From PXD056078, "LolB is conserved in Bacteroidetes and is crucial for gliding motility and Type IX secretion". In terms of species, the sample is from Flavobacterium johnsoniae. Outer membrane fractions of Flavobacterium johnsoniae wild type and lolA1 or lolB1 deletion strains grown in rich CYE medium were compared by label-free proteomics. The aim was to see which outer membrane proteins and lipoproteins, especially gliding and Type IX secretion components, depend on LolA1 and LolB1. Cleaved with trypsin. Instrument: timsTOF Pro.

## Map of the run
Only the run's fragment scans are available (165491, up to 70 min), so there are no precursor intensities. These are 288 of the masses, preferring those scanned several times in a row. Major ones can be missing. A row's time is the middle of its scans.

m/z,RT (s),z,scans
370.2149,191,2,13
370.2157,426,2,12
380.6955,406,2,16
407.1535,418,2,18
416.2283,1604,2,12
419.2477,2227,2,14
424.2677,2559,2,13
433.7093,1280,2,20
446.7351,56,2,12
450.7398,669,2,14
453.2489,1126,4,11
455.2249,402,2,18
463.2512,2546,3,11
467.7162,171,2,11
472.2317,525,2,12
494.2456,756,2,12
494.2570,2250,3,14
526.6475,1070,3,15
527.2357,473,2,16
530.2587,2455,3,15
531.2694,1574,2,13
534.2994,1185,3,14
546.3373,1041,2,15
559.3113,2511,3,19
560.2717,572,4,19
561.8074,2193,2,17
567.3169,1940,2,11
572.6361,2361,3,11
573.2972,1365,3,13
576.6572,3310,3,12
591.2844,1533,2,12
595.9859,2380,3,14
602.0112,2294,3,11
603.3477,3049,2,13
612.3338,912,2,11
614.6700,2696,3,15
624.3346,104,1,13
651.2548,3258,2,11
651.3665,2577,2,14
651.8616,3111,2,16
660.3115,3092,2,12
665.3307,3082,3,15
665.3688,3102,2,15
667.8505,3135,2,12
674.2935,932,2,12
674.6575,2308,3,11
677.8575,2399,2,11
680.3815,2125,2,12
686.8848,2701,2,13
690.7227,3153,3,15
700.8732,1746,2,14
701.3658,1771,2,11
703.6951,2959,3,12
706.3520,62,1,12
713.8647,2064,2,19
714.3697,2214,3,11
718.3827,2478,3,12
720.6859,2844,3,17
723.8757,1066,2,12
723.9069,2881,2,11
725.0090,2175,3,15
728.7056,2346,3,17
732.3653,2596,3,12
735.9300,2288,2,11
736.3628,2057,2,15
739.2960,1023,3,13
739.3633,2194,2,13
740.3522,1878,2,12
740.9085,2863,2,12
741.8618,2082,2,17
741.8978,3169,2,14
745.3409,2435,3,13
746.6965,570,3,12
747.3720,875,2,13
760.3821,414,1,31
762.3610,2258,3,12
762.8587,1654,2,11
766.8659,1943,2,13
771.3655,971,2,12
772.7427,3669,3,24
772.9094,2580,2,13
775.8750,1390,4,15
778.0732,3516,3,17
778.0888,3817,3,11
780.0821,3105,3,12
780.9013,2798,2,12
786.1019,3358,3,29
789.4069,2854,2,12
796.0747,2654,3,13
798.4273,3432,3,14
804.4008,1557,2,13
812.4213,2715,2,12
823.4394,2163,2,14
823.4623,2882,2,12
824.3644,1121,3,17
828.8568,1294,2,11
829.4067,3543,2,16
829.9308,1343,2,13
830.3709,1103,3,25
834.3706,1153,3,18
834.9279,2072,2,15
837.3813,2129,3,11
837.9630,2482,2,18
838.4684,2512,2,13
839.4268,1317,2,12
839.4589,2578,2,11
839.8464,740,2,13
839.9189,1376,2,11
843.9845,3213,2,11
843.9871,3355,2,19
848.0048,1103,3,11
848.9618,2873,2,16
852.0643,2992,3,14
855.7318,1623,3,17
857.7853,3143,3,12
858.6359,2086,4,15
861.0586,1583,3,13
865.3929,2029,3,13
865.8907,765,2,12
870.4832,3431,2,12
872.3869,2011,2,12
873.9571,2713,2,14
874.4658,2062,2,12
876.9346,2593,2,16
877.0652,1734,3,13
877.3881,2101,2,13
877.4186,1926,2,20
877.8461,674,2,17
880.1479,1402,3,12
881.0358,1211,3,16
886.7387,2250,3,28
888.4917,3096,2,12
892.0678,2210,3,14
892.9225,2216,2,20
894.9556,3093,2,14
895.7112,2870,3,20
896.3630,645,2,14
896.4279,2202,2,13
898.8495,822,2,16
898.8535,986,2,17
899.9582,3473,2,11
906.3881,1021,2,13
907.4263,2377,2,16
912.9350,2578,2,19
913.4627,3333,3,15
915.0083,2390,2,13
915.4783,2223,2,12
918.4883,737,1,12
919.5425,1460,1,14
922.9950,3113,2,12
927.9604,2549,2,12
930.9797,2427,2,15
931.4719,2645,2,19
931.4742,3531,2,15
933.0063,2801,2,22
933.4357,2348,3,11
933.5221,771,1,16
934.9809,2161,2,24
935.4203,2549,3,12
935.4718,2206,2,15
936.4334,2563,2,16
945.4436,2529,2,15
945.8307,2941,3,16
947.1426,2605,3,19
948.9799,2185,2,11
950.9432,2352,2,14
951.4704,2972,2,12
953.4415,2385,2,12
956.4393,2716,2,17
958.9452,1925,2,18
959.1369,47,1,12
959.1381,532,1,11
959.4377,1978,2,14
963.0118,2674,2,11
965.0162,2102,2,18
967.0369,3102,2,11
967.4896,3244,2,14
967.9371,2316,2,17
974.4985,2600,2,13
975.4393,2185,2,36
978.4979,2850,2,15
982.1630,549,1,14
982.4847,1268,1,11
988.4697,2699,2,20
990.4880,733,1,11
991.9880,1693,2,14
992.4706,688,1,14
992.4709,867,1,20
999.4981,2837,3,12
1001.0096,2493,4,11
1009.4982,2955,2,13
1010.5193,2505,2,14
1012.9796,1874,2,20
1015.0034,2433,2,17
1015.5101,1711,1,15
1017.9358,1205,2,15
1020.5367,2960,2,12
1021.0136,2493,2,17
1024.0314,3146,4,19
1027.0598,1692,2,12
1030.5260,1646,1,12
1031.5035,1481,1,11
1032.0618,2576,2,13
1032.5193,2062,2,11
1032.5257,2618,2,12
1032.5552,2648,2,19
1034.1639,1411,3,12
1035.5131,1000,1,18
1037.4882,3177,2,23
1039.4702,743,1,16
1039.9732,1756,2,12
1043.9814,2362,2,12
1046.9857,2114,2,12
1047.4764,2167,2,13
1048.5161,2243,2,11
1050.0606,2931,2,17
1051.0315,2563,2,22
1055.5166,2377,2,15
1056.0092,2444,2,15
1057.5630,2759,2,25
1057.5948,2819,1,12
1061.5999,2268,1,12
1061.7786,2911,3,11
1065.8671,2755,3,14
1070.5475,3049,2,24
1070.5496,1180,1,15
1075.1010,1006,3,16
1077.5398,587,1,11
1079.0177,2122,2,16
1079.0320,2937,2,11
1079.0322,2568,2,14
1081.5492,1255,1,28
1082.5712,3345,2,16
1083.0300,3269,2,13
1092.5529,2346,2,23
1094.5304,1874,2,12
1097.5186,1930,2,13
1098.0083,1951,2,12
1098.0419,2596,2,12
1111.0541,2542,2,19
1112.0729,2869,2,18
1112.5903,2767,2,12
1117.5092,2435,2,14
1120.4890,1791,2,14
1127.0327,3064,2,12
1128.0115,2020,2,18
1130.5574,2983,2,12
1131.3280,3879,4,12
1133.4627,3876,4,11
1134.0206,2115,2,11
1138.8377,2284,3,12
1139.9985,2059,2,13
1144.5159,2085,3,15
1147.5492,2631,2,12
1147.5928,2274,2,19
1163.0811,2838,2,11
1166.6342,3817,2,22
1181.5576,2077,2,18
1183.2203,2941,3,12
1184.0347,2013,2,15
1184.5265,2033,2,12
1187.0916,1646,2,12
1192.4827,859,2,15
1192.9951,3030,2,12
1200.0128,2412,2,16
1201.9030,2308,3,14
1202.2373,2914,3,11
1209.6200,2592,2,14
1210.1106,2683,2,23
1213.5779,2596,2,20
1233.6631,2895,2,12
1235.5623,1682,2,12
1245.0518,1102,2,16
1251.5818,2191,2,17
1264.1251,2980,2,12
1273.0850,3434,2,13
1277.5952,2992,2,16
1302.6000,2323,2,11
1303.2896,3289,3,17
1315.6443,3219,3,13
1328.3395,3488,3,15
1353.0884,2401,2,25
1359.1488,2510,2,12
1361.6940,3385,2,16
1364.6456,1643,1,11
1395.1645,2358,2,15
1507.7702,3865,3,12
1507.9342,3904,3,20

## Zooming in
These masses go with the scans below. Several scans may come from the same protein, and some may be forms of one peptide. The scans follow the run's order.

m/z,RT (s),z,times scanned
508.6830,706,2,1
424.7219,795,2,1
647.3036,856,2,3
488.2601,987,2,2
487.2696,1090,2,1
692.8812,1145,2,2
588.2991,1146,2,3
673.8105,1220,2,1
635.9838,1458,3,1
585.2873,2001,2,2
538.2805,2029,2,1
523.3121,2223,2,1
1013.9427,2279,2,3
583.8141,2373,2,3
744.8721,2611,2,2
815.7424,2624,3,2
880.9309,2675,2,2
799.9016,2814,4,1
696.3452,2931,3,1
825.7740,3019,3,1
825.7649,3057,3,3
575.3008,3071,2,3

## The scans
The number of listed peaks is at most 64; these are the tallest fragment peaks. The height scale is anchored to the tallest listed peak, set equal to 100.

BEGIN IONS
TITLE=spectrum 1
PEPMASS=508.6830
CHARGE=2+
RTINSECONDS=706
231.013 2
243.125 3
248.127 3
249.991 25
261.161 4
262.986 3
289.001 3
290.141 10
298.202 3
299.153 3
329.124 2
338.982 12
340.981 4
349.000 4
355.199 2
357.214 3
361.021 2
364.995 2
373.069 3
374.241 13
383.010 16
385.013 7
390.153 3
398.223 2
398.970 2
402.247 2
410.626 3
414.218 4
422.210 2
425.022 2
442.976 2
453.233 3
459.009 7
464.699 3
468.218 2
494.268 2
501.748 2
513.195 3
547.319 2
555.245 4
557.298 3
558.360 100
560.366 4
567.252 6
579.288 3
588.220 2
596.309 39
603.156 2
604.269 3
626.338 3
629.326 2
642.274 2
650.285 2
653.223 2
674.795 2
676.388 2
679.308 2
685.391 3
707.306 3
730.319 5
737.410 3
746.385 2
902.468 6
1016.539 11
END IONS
Interpretation: unassigned

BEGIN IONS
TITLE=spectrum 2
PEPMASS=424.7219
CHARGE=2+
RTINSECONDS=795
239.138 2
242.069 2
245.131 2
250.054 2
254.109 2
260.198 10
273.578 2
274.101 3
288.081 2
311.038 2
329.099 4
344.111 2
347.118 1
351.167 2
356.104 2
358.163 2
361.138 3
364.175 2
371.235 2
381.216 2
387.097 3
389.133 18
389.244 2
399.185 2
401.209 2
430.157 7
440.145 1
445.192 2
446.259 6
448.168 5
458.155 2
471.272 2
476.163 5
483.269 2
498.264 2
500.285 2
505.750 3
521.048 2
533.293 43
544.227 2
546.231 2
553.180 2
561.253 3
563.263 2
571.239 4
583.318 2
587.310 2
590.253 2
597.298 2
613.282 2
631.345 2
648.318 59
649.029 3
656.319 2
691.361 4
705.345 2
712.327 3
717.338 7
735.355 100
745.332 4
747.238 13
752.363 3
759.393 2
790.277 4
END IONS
Interpretation: LSDSGELK
Assignment confidence: high, 99%
Peaks accounted for:
| m/z | ion |
|---|---|
| 260.198 | y2 |
| 347.118 | internal SDSG |
| 371.235 | y3-H2O |
| 389.133 | internal DSGE |
| 389.244 | y3 |
| 446.259 | y4 |
| 533.293 | y5 |
| 571.239 | b6-H2O |
| 648.318 | y6 |
| 717.338 | y7-H2O |
| 735.355 | y7 |

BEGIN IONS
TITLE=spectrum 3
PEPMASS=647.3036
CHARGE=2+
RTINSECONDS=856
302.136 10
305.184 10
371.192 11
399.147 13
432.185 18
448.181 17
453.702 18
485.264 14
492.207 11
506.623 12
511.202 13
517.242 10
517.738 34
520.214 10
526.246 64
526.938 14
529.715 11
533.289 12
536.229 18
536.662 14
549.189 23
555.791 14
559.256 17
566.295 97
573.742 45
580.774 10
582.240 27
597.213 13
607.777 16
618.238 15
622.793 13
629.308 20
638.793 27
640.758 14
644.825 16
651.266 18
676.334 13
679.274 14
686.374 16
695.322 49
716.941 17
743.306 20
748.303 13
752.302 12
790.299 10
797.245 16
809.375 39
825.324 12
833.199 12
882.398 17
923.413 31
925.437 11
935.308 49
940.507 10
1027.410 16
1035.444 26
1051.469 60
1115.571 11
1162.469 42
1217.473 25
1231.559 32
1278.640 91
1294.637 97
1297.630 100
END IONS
Interpretation: IEQNNEGGFTGK
Assignment confidence: high, 99%
Peaks accounted for:
| m/z | ion |
|---|---|
| 305.184 | y3 |
| 371.192 | b3 |
| 453.702 | y9-NH3^2 |
| 517.242 | y10-H2O^2 |
| 517.738 | y10-NH3^2 |
| 526.246 | y10^2 |
| 566.295 | y6 |
| 638.793 | p-NH3^2 |
| 695.322 | y7 |
| 809.375 | y8 |
| 825.324 | b8-NH3 |
| 923.413 | y9 |
| 1051.469 | y10 |

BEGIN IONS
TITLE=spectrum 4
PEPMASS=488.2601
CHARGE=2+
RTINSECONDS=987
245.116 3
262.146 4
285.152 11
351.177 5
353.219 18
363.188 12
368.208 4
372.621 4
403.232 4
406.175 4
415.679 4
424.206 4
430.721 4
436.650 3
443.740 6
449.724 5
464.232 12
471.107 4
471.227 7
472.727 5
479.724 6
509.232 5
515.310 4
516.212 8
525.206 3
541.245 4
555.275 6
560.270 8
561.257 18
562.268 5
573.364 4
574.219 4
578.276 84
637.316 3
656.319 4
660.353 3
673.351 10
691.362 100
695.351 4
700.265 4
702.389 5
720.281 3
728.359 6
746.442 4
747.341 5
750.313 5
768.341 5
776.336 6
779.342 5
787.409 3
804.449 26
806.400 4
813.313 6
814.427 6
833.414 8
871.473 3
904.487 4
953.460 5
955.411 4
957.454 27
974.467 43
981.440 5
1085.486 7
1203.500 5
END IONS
Interpretation: GNIINTTDK
Assignment confidence: high, 99%
Peaks accounted for:
| m/z | ion |
|---|---|
| 245.116 | y2-NH3 |
| 285.152 | b3 |
| 363.188 | y3 |
| 464.232 | y4 |
| 560.270 | y5-H2O |
| 561.257 | y5-NH3 |
| 578.276 | y5 |
| 673.351 | y6-H2O |
| 691.362 | y6 |
| 787.409 | y7-NH3 |
| 804.449 | y7 |

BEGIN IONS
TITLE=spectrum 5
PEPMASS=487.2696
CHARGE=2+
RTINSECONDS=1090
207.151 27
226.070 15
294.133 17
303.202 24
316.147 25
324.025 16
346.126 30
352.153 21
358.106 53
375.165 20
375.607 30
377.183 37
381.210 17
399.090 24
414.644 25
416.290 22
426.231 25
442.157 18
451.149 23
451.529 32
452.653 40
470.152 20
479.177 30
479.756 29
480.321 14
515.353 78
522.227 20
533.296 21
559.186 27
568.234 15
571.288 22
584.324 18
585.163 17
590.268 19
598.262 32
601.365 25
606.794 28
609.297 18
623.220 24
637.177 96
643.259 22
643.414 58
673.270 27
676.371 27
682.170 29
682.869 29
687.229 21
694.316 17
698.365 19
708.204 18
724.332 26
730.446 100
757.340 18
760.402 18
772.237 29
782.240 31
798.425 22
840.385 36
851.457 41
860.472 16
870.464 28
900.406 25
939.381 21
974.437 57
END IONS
Interpretation: NESQVIGVK
Assignment confidence: high, 99%
Peaks accounted for:
| m/z | ion |
|---|---|
| 303.202 | y3 |
| 416.290 | y4 |
| 442.157 | b4-NH3 |
| 515.353 | y5 |
| 643.414 | y6 |
| 730.446 | y7 |

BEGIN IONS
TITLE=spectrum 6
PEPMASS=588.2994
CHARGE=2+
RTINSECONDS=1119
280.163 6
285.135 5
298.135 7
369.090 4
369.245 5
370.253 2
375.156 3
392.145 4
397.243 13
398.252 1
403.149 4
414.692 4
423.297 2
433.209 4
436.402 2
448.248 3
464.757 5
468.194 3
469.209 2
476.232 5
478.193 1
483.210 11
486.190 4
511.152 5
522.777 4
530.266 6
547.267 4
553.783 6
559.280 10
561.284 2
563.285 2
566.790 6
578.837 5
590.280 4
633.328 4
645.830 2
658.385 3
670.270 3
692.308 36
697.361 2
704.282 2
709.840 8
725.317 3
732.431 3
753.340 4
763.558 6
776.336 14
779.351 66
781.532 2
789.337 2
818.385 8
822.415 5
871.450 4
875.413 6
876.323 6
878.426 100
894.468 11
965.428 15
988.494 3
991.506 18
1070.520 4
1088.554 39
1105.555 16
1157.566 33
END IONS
Interpretation: SPLVSEDATTR
Assignment confidence: high, 99%
Peaks accounted for:
| m/z | ion |
|---|---|
| 280.163 | b3-H2O |
| 397.243 | b4 |
| 448.248 | y4 |
| 563.285 | y5 |
| 692.308 | y6 |
| 779.351 | y7 |
| 878.426 | y8 |
| 991.506 | y9 |
| 1088.554 | y10 |

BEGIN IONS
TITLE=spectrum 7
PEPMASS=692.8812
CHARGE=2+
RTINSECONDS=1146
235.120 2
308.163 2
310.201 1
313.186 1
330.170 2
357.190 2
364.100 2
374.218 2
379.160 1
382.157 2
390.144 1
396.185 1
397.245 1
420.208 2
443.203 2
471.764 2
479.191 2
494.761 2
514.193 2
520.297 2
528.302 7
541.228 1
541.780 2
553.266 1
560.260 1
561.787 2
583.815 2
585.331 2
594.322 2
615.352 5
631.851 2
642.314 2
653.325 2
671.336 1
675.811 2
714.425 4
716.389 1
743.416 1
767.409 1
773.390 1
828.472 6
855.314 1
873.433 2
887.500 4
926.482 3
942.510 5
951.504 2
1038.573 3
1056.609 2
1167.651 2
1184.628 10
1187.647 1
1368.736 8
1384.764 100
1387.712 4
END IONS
Interpretation: no peptide assigned

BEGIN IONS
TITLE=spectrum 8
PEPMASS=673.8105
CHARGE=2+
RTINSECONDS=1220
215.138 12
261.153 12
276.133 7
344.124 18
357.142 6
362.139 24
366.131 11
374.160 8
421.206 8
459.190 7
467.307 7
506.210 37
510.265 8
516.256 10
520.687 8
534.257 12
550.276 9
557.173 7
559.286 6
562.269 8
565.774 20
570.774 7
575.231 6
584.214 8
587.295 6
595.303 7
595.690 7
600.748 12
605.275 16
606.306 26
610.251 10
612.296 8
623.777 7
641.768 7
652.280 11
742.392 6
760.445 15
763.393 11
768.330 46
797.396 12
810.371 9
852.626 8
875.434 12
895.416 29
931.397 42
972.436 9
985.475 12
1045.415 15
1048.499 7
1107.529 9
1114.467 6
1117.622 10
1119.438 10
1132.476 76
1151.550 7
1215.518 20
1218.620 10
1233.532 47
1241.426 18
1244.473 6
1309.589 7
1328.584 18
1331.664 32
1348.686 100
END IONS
Interpretation: ITSNYYVDEDK
Assignment confidence: high, 99%
Peaks accounted for:
| m/z | ion |
|---|---|
| 215.138 | b2 |
| 374.160 | y3-NH3 |
| 506.210 | y4 |
| 605.275 | y5 |
| 768.330 | y6 |
| 931.397 | y7 |
| 1114.467 | y9-H2O |
| 1132.476 | y9 |
| 1215.518 | y10-H2O |
| 1233.532 | y10 |

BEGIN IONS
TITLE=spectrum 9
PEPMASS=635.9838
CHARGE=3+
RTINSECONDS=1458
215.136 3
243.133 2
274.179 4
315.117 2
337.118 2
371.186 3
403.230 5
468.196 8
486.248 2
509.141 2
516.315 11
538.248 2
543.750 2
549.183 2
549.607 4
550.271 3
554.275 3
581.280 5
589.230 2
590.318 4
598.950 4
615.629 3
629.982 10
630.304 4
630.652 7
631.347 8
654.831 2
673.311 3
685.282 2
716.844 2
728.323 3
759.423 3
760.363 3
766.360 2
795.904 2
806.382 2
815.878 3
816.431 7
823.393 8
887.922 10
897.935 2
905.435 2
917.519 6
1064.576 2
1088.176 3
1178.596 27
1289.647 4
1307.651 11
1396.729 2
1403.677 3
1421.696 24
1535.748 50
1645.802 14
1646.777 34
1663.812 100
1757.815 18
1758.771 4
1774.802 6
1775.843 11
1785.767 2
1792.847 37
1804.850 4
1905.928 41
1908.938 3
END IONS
Compared with scan 3, this peptide measures about 612.34 Da heavier. Recurring here: that scan's b3. Shifted by that mass: that scan's y3 to 917.519 (y8 here), y7 to 1307.651 (y12 here), y8 to 1421.696 (y13 here), y9 to 1535.748 (y14 here), y10 to 1663.812 (y15 here).
Interpretation: IEQNNEGGFTGKDIEVR
Assignment confidence: high, 99%
Peaks accounted for:
| m/z | ion |
|---|---|
| 215.136 | a2 |
| 243.133 | b2 |
| 371.186 | b3 |
| 403.230 | y3 |
| 516.315 | y4 |
| 629.982 | p-H2O^3 |
| 630.304 | p-NH3^3 |
| 631.347 | y5 |
| 728.323 | b6 |
| 759.423 | y6 |
| 823.393 | y15-H2O^2 |
| 887.922 | y16-H2O^2 |
| 917.519 | y8 |
| 1064.576 | y9 |
| 1178.596 | y11 |
| 1289.647 | y12-H2O |
| 1307.651 | y12 |
| 1403.677 | y13-H2O |
| 1421.696 | y13 |
| 1535.748 | y14 |
| 1645.802 | y15-H2O |
| 1646.777 | y15-NH3 |
| 1663.812 | y15 |
| 1774.802 | y16-H2O |
| 1775.843 | y16-NH3 |
| 1792.847 | y16 |
| 1905.928 | p |

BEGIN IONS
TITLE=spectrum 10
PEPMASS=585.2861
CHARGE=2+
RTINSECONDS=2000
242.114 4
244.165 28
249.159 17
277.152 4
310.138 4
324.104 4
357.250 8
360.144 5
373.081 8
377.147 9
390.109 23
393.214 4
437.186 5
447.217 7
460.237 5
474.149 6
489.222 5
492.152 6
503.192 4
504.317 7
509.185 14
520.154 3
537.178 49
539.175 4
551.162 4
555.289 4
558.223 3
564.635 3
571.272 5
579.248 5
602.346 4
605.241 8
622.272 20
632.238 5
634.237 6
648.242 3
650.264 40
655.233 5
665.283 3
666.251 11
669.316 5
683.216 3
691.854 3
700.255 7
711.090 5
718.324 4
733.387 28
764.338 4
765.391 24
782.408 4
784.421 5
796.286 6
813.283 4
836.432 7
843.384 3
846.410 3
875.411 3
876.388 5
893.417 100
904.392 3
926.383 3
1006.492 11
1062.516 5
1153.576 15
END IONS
Interpretation: YIC(+57.02)NDFIPK
Assignment confidence: high, 99%
Peaks accounted for:
| m/z | ion |
|---|---|
| 244.165 | y2 |
| 249.159 | a2 |
| 277.152 | b2 |
| 357.250 | y3 |
| 377.147 | internal NDF |
| 390.109 | internal C(+57.02)ND |
| 437.186 | b3 |
| 447.217 | y7^2 |
| 503.192 | internal IC(+57.02)ND |
| 504.317 | y4 |
| 537.178 | internal C(+57.02)NDF |
| 648.242 | b5-H2O |
| 666.251 | b5 |
| 733.387 | y6 |
| 796.286 | b6-NH3 |
| 875.411 | y7-H2O |
| 876.388 | y7-NH3 |
| 893.417 | y7 |
| 1006.492 | y8 |

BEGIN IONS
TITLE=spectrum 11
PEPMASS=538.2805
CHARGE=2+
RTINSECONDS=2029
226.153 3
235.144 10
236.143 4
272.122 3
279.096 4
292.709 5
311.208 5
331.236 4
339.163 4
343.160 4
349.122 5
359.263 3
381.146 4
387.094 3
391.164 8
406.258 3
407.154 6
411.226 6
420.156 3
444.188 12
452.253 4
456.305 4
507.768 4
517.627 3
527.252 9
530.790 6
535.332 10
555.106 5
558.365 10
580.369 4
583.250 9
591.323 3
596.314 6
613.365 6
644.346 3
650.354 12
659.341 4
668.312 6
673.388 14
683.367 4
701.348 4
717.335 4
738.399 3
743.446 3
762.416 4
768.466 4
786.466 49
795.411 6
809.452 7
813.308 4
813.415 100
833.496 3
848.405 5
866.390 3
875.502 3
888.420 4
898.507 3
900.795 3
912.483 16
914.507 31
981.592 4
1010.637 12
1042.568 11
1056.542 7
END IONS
Interpretation: unidentified

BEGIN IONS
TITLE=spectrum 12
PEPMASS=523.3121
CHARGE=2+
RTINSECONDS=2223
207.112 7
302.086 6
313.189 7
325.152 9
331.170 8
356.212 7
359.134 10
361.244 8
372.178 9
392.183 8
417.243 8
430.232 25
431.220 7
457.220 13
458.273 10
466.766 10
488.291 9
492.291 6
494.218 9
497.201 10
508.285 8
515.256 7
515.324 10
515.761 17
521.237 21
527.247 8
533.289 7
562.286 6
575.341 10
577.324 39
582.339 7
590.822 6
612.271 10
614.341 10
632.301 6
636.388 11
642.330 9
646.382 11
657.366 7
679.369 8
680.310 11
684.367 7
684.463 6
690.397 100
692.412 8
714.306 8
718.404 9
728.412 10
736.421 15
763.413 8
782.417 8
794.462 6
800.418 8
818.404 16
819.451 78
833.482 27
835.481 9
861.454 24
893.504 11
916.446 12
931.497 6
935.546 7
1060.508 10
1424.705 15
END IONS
Interpretation: ILELSEITK
Assignment confidence: high, 98%
Peaks accounted for:
| m/z | ion |
|---|---|
| 356.212 | b3 |
| 361.244 | y3 |
| 466.766 | y8^2 |
| 577.324 | y5 |
| 690.397 | y6 |
| 819.451 | y7 |

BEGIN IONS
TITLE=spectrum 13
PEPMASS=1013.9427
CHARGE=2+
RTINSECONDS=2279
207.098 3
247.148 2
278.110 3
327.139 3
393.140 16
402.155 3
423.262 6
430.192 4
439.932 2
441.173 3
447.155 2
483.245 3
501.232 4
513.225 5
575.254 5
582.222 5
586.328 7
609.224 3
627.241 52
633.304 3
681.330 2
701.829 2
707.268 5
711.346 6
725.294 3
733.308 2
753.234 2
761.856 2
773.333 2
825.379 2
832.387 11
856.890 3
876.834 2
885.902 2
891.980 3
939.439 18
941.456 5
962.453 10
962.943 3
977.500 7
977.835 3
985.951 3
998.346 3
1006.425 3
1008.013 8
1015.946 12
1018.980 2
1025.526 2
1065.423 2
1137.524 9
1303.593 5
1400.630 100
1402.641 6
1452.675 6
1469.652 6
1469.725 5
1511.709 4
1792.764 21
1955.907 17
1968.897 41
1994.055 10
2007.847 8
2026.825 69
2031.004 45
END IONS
Interpretation: AYYNDPPDEDNFYLYK
Assignment confidence: fairly high, 90%
Peaks accounted for:
| m/z | ion |
|---|---|
| 393.140 | internal YND |
| 423.262 | y3 |
| 586.328 | y4 |
| 609.224 | b5-H2O |
| 627.241 | b5 |
| 707.268 | b6-NH3 |
| 962.453 | y7 |
| 1065.423 | b9 |
| 1303.593 | y10 |
| 1400.630 | y11 |
| 1792.764 | y14 |

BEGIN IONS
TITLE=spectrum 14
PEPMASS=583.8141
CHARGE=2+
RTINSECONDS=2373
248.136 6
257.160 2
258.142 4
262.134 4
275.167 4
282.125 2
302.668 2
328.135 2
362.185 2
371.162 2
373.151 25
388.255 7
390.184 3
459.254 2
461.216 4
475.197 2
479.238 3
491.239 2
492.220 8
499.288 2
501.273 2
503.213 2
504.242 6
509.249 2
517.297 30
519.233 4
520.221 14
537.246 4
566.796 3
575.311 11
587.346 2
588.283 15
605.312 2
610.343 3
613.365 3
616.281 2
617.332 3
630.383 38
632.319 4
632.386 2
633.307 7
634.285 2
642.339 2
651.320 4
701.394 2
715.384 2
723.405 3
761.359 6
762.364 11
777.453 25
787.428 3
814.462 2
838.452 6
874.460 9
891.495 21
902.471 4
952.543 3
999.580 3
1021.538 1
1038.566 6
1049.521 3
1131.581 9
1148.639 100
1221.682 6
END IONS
Interpretation: QFNFIEIQK
Assignment confidence: high, 99%
Peaks accounted for:
| m/z | ion |
|---|---|
| 248.136 | a2 |
| 257.160 | y2-H2O |
| 258.142 | y2-NH3 |
| 275.167 | y2 |
| 362.185 | a3 |
| 373.151 | b3-NH3 |
| 388.255 | y3 |
| 390.184 | b3 |
| 499.288 | y4-H2O |
| 504.242 | internal NFIE |
| 509.249 | a4 |
| 517.297 | y4 |
| 519.233 | b4-H2O |
| 520.221 | b4-NH3 |
| 537.246 | b4 |
| 575.311 | p-NH3^2 |
| 613.365 | y5-NH3 |
| 630.383 | y5 |
| 632.319 | b5-H2O |
| 633.307 | b5-NH3 |
| 761.359 | b6-H2O |
| 777.453 | y6 |
| 874.460 | b7-H2O |
| 891.495 | y7 |
| 1021.538 | y8-NH3 |
| 1038.566 | y8 |

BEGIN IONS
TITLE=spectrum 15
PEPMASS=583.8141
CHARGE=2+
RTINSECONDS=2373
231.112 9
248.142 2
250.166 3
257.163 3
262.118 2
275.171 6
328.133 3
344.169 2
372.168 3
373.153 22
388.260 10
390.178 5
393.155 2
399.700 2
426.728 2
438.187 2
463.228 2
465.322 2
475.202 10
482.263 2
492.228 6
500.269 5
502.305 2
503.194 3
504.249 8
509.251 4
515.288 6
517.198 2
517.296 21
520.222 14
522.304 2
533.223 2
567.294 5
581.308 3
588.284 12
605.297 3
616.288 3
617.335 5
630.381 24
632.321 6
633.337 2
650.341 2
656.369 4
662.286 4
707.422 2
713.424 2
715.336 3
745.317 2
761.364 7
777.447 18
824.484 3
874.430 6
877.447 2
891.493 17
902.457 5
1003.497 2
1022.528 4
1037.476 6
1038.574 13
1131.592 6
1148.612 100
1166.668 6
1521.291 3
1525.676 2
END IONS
The same precursor as scan 14 and at about the same time. The peaks in common include scan 14's b3, y2, y3, y4, y5, y6, y7 and y8.
Interpretation: QFNFIEIQK
Assignment confidence: high, 99%
Peaks accounted for:
| m/z | ion |
|---|---|
| 248.142 | a2 |
| 257.163 | y2-H2O |
| 262.118 | internal FN |
| 275.171 | y2 |
| 372.168 | b3-H2O |
| 373.153 | b3-NH3 |
| 388.260 | y3 |
| 390.178 | b3 |
| 500.269 | y4-NH3 |
| 504.249 | internal NFIE |
| 517.296 | y4 |
| 520.222 | b4-NH3 |
| 630.381 | y5 |
| 632.321 | b5-H2O |
| 650.341 | b5 |
| 761.364 | b6-H2O |
| 777.447 | y6 |
| 874.430 | b7-H2O |
| 891.493 | y7 |
| 1003.497 | b8-NH3 |
| 1038.574 | y8 |

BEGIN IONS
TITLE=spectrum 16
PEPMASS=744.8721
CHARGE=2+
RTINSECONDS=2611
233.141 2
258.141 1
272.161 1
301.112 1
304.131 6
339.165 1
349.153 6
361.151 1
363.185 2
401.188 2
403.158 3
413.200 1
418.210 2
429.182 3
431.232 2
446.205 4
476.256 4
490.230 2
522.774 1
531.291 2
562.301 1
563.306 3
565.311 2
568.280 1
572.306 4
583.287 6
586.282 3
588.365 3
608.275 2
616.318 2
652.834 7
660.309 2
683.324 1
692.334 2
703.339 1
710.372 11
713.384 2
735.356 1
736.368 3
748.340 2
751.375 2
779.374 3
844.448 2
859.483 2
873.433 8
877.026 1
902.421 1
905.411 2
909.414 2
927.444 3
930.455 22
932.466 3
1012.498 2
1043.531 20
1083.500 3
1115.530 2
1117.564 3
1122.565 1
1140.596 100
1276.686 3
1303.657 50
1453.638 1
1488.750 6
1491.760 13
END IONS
Interpretation: ANYPLGYFSLSEK
Assignment confidence: high, 99%
Peaks accounted for:
| m/z | ion |
|---|---|
| 258.141 | y2-H2O |
| 349.153 | b3 |
| 363.185 | y3 |
| 418.210 | a4 |
| 429.182 | b4-NH3 |
| 431.232 | internal YPLG |
| 446.205 | b4 |
| 563.306 | y5 |
| 616.318 | b6 |
| 710.372 | y6 |
| 736.368 | p-NH3^2 |
| 751.375 | a7 |
| 779.374 | b7 |
| 873.433 | y7 |
| 909.414 | b8-NH3 |
| 930.455 | y8 |
| 1043.531 | y9 |
| 1122.565 | y10-H2O |
| 1140.596 | y10 |
| 1303.657 | y11 |

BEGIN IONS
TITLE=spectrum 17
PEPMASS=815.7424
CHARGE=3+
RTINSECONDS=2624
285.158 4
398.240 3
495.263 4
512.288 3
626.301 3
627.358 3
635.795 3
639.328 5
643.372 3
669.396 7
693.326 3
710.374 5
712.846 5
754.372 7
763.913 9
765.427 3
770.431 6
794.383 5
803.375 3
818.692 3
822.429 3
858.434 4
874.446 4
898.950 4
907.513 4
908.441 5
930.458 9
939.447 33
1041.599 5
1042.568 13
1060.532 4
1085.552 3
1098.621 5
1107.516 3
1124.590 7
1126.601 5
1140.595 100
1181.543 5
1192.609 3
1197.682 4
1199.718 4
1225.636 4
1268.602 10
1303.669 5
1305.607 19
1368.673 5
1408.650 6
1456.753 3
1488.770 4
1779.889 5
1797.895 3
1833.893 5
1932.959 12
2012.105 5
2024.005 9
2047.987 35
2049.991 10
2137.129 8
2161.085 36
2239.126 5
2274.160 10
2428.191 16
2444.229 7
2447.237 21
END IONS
Compared with scan 16, the neutral mass is about 956.48 Da heavier. The peaks in common include that scan's y6, y8, y10 and y11.
Interpretation: GNIINTTDKANYPLGYFSLSEK
Assignment confidence: fairly high, 90%
Peaks accounted for:
| m/z | ion |
|---|---|
| 285.158 | b3 |
| 398.240 | b4 |
| 495.263 | b5-NH3 |
| 512.288 | b5 |
| 693.326 | b13-NH3^2 |
| 710.374 | y6 |
| 908.441 | y16-NH3^2 |
| 930.458 | y8 |
| 1085.552 | b20^2 |
| 1124.590 | b11-H2O |
| 1140.595 | y10 |
| 1303.669 | y11 |
| 2047.987 | y18 |
| 2161.085 | y19 |
| 2274.160 | y20 |

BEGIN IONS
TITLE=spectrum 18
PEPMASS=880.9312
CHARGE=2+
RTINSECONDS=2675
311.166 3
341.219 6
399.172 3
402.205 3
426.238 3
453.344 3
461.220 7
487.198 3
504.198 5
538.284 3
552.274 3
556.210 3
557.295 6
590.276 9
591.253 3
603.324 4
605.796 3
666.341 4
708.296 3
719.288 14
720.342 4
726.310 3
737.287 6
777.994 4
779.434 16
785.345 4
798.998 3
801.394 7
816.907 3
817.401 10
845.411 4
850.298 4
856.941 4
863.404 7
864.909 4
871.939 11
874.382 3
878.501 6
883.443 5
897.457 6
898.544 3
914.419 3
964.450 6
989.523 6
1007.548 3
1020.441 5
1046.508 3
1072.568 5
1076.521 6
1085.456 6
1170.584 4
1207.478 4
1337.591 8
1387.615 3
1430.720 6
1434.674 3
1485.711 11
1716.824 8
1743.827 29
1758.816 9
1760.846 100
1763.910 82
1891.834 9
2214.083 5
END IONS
Interpretation: AGFNNSYEVLNELYK
Assignment confidence: high, 99%
Peaks accounted for:
| m/z | ion |
|---|---|
| 487.198 | b5-NH3 |
| 591.253 | b6 |
| 666.341 | y5 |
| 737.287 | b7-NH3 |
| 779.434 | y6 |
| 816.907 | y13^2 |
| 845.411 | y14^2 |
| 871.939 | p-H2O^2 |
| 878.501 | y7 |
| 989.523 | y8-H2O |
| 1007.548 | y8 |
| 1170.584 | y9 |
| 1434.674 | b13-NH3 |
| 1485.711 | y12 |
| 1760.846 | p |

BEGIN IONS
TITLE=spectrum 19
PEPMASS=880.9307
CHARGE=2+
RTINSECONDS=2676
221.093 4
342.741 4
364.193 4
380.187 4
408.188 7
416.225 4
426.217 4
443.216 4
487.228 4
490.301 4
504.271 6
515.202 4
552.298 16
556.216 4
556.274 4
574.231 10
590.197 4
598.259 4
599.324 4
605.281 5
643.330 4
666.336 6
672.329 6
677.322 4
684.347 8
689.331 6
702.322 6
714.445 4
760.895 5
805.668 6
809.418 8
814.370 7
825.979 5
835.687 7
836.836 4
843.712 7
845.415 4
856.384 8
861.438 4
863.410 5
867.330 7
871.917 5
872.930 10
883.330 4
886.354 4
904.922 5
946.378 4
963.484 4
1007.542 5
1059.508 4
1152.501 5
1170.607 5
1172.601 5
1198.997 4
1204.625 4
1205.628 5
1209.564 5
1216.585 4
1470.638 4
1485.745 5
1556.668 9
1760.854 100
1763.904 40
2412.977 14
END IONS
Same precursor as scan 18 and at about the same time. The peaks in common include that scan's y5, y8, y9 and y14^2.
Interpretation: AGFNNSYEVLNELYK
Assignment confidence: fairly high, 90%
Peaks accounted for:
| m/z | ion |
|---|---|
| 504.271 | y8^2 |
| 552.298 | y4 |
| 574.231 | b6-NH3 |
| 666.336 | y5 |
| 845.415 | y14^2 |
| 871.917 | p-H2O^2 |
| 1007.542 | y8 |
| 1170.607 | y9 |
| 1209.564 | b11 |
| 1485.745 | y12 |
| 1760.854 | p |

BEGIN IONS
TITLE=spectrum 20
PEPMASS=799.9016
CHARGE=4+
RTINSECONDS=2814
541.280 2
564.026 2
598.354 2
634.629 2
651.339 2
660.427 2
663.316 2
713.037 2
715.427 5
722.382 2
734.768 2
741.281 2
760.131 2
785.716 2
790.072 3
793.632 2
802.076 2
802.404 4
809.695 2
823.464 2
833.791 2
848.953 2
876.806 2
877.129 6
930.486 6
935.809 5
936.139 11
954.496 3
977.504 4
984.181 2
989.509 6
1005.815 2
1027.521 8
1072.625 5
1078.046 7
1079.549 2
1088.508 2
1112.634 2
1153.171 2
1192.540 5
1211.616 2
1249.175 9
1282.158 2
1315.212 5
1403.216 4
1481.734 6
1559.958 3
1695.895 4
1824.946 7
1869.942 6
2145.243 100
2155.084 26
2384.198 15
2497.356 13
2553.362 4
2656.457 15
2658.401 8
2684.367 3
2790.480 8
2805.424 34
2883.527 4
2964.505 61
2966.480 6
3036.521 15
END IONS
Interpretation: unknown

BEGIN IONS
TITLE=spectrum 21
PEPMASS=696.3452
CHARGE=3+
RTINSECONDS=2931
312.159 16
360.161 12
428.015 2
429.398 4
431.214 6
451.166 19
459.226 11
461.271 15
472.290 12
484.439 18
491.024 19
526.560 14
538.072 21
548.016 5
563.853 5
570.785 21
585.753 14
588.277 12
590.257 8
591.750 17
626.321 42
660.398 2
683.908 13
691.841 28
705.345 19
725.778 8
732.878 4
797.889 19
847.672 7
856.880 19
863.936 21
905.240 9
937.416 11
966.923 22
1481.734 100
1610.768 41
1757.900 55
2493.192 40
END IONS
Interpretation: ESLFEVMLNSDKENYIR
Assignment confidence: fairly high, 90%
Peaks accounted for:
| m/z | ion |
|---|---|
| 312.159 | b3-H2O |
| 360.161 | internal EVM |
| 459.226 | b4-H2O |
| 626.321 | y10^2 |
| 691.841 | y11^2 |
| 705.345 | b6 |
| 1481.734 | y12 |
| 1610.768 | y13 |

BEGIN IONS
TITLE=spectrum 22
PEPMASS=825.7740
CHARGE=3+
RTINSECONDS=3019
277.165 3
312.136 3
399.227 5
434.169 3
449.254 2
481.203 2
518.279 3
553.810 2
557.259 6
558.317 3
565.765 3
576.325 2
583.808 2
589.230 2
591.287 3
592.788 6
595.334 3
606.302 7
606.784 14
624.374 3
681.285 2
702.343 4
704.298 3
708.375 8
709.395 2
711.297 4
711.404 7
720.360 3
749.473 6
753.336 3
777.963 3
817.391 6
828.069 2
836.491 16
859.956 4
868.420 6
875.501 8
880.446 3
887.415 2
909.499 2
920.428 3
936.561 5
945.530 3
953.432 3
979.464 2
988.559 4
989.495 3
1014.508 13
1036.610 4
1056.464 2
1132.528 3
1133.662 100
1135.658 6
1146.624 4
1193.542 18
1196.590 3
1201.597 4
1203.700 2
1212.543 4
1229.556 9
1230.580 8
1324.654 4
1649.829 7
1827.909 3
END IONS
Interpretation: LTTTTGYFENTIPTVSGAVVYIK
Assignment confidence: low, 60%
Peaks accounted for:
| m/z | ion |
|---|---|
| 399.227 | b4-H2O |
| 518.279 | b5 |
| 720.360 | b7-H2O |
| 836.491 | y8 |
| 1036.610 | y10 |
| 1133.662 | y11 |
| 1212.543 | b11-NH3 |
| 1324.654 | b12-H2O |

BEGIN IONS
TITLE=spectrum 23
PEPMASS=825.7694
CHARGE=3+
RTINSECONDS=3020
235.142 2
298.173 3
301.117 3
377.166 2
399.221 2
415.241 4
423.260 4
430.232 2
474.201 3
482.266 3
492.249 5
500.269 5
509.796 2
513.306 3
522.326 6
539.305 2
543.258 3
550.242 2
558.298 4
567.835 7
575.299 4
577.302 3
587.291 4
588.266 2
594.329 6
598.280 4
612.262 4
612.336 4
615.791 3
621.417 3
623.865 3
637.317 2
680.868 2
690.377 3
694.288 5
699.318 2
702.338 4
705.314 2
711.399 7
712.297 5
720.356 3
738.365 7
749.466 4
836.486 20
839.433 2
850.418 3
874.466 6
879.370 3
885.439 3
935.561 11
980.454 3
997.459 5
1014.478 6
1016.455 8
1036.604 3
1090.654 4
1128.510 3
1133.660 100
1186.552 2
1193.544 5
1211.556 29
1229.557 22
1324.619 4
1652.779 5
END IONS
Interpretation: LTTTTGYFENTIPTVSGAVVYIK
Assignment confidence: high, 99%
Peaks accounted for:
| m/z | ion |
|---|---|
| 298.173 | b3-H2O |
| 399.221 | b4-H2O |
| 423.260 | y3 |
| 500.269 | b5-H2O |
| 509.796 | y10-H2O^2 |
| 522.326 | y4 |
| 575.299 | b6 |
| 623.865 | y12^2 |
| 720.356 | b7-H2O |
| 738.365 | b7 |
| 749.466 | y7 |
| 836.486 | y8 |
| 885.439 | b8 |
| 935.561 | y9 |
| 1014.478 | b9 |
| 1036.604 | y10 |
| 1128.510 | b10 |
| 1133.660 | y11 |
| 1211.556 | b11-H2O |
| 1229.557 | b11 |
| 1324.619 | b12-H2O |

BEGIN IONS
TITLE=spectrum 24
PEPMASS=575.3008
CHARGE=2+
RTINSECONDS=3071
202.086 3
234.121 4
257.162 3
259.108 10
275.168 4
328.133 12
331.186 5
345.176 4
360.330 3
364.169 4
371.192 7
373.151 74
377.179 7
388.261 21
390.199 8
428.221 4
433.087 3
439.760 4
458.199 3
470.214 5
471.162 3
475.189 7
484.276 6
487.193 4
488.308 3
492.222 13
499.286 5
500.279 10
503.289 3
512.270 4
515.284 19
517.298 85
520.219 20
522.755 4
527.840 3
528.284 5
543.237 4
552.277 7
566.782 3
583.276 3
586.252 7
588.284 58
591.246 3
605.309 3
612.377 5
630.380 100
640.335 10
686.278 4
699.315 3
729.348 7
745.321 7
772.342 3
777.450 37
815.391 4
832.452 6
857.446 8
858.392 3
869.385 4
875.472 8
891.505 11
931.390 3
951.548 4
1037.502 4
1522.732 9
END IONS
Relative to scan 14, this peptide measures about 17.03 Da lighter. The peaks in common include scan 14's y2, y4, y5 and y6. Shifted by that mass: scan 14's b3 to 373.151, b4 to 520.219.
Interpretation: (-17.03)-QFNFIEIQK
Assignment confidence: high, 99%
Peaks accounted for:
| m/z | ion |
|---|---|
| 257.162 | y2-H2O |
| 259.108 | b2 |
| 275.168 | y2 |
| 371.192 | internal EIQ |
| 373.151 | b3 |
| 390.199 | internal FIE |
| 484.276 | internal IEIQ |
| 492.222 | a4 |
| 499.286 | y4-H2O |
| 503.289 | internal FIEI |
| 517.298 | y4 |
| 520.219 | b4 |
| 566.782 | p-NH3^2 |
| 612.377 | y5-H2O |
| 630.380 | y5 |
| 745.321 | b6-NH3 |
| 777.450 | y6 |

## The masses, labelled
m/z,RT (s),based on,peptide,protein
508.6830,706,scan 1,unlabelled,-
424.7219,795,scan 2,LSDSGELK,Hypothetical lipoprotein (A5FGL7)
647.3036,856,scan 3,IEQNNEGGFTGK,DUF4249 domain-containing protein (A0A1M5PXD9)
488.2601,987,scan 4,GNIINTTDK,DUF4249 domain-containing protein (A0A1M5PXD9)
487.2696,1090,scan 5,NESQVIGVK,Uncharacterized protein (A5FNA1)
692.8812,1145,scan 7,unlabelled,-
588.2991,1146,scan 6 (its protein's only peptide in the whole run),SPLVSEDATTR,cAMP-binding domain of CRP or a regulatory subunit of cAMP-dependent protein kinases (A0A1M5LGX1) (rests on one peptide)
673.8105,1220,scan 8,ITSNYYVDEDK,DUF4249 domain-containing protein (A0A1M5PXD9)
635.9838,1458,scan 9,IEQNNEGGFTGKDIEVR,DUF4249 domain-containing protein (A0A1M5PXD9)
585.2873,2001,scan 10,YIC(+57.02)NDFIPK,DUF4249 domain-containing protein (A0A1M5PXD9)
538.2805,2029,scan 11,unlabelled,-
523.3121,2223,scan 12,ILELSEITK,Uncharacterized protein (A5FNA1)
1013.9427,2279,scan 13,AYYNDPPDEDNFYLYK,DUF4249 domain-containing protein (A0A1M5PXD9)
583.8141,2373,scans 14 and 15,QFNFIEIQK,DUF4249 domain-containing protein (A0A1M5PXD9)
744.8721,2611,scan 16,ANYPLGYFSLSEK,DUF4249 domain-containing protein (A0A1M5PXD9)
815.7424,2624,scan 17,GNIINTTDKANYPLGYFSLSEK,DUF4249 domain-containing protein (A0A1M5PXD9)
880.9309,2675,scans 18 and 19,AGFNNSYEVLNELYK,Uncharacterized protein (A5FNA1)
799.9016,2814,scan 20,unlabelled,-
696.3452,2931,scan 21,ESLFEVMLNSDKENYIR,Hypothetical lipoprotein (A5FGL7)
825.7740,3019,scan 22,LTTTTGYFENTIPTVSGAVVYIK (uncertain),"DUF4249 domain-containing protein (A0A1M5PXD9), if the peptide is right"
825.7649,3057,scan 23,LTTTTGYFENTIPTVSGAVVYIK,DUF4249 domain-containing protein (A0A1M5PXD9)
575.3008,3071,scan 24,(-17.03)-QFNFIEIQK,DUF4249 domain-containing protein (A0A1M5PXD9)

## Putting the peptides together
- Scans 2 and 21: 2 peptides of Hypothetical lipoprotein (Fjoh_2621, A5FGL7). These scans cover residues 31-38 and 88-104 of its 203 residues.
- Scans 3, 4, 8, 9, 10, 13, 14, 15, 16, 17, 23 and 24: 10 peptides of DUF4249 domain-containing protein (SAMN05444388_10681, A0A1M5PXD9). These scans cover residues 55-77, 83-91, 95-103, 134-166, 173-183 and 244-265 of its 273 residues. Scan 22 may belong here too.
- Scans 5, 12, 18 and 19: 3 peptides of Uncharacterized protein (Fjoh_0278, A5FNA1). These scans cover residues 72-86, 174-182 and 348-356 of its 362 residues.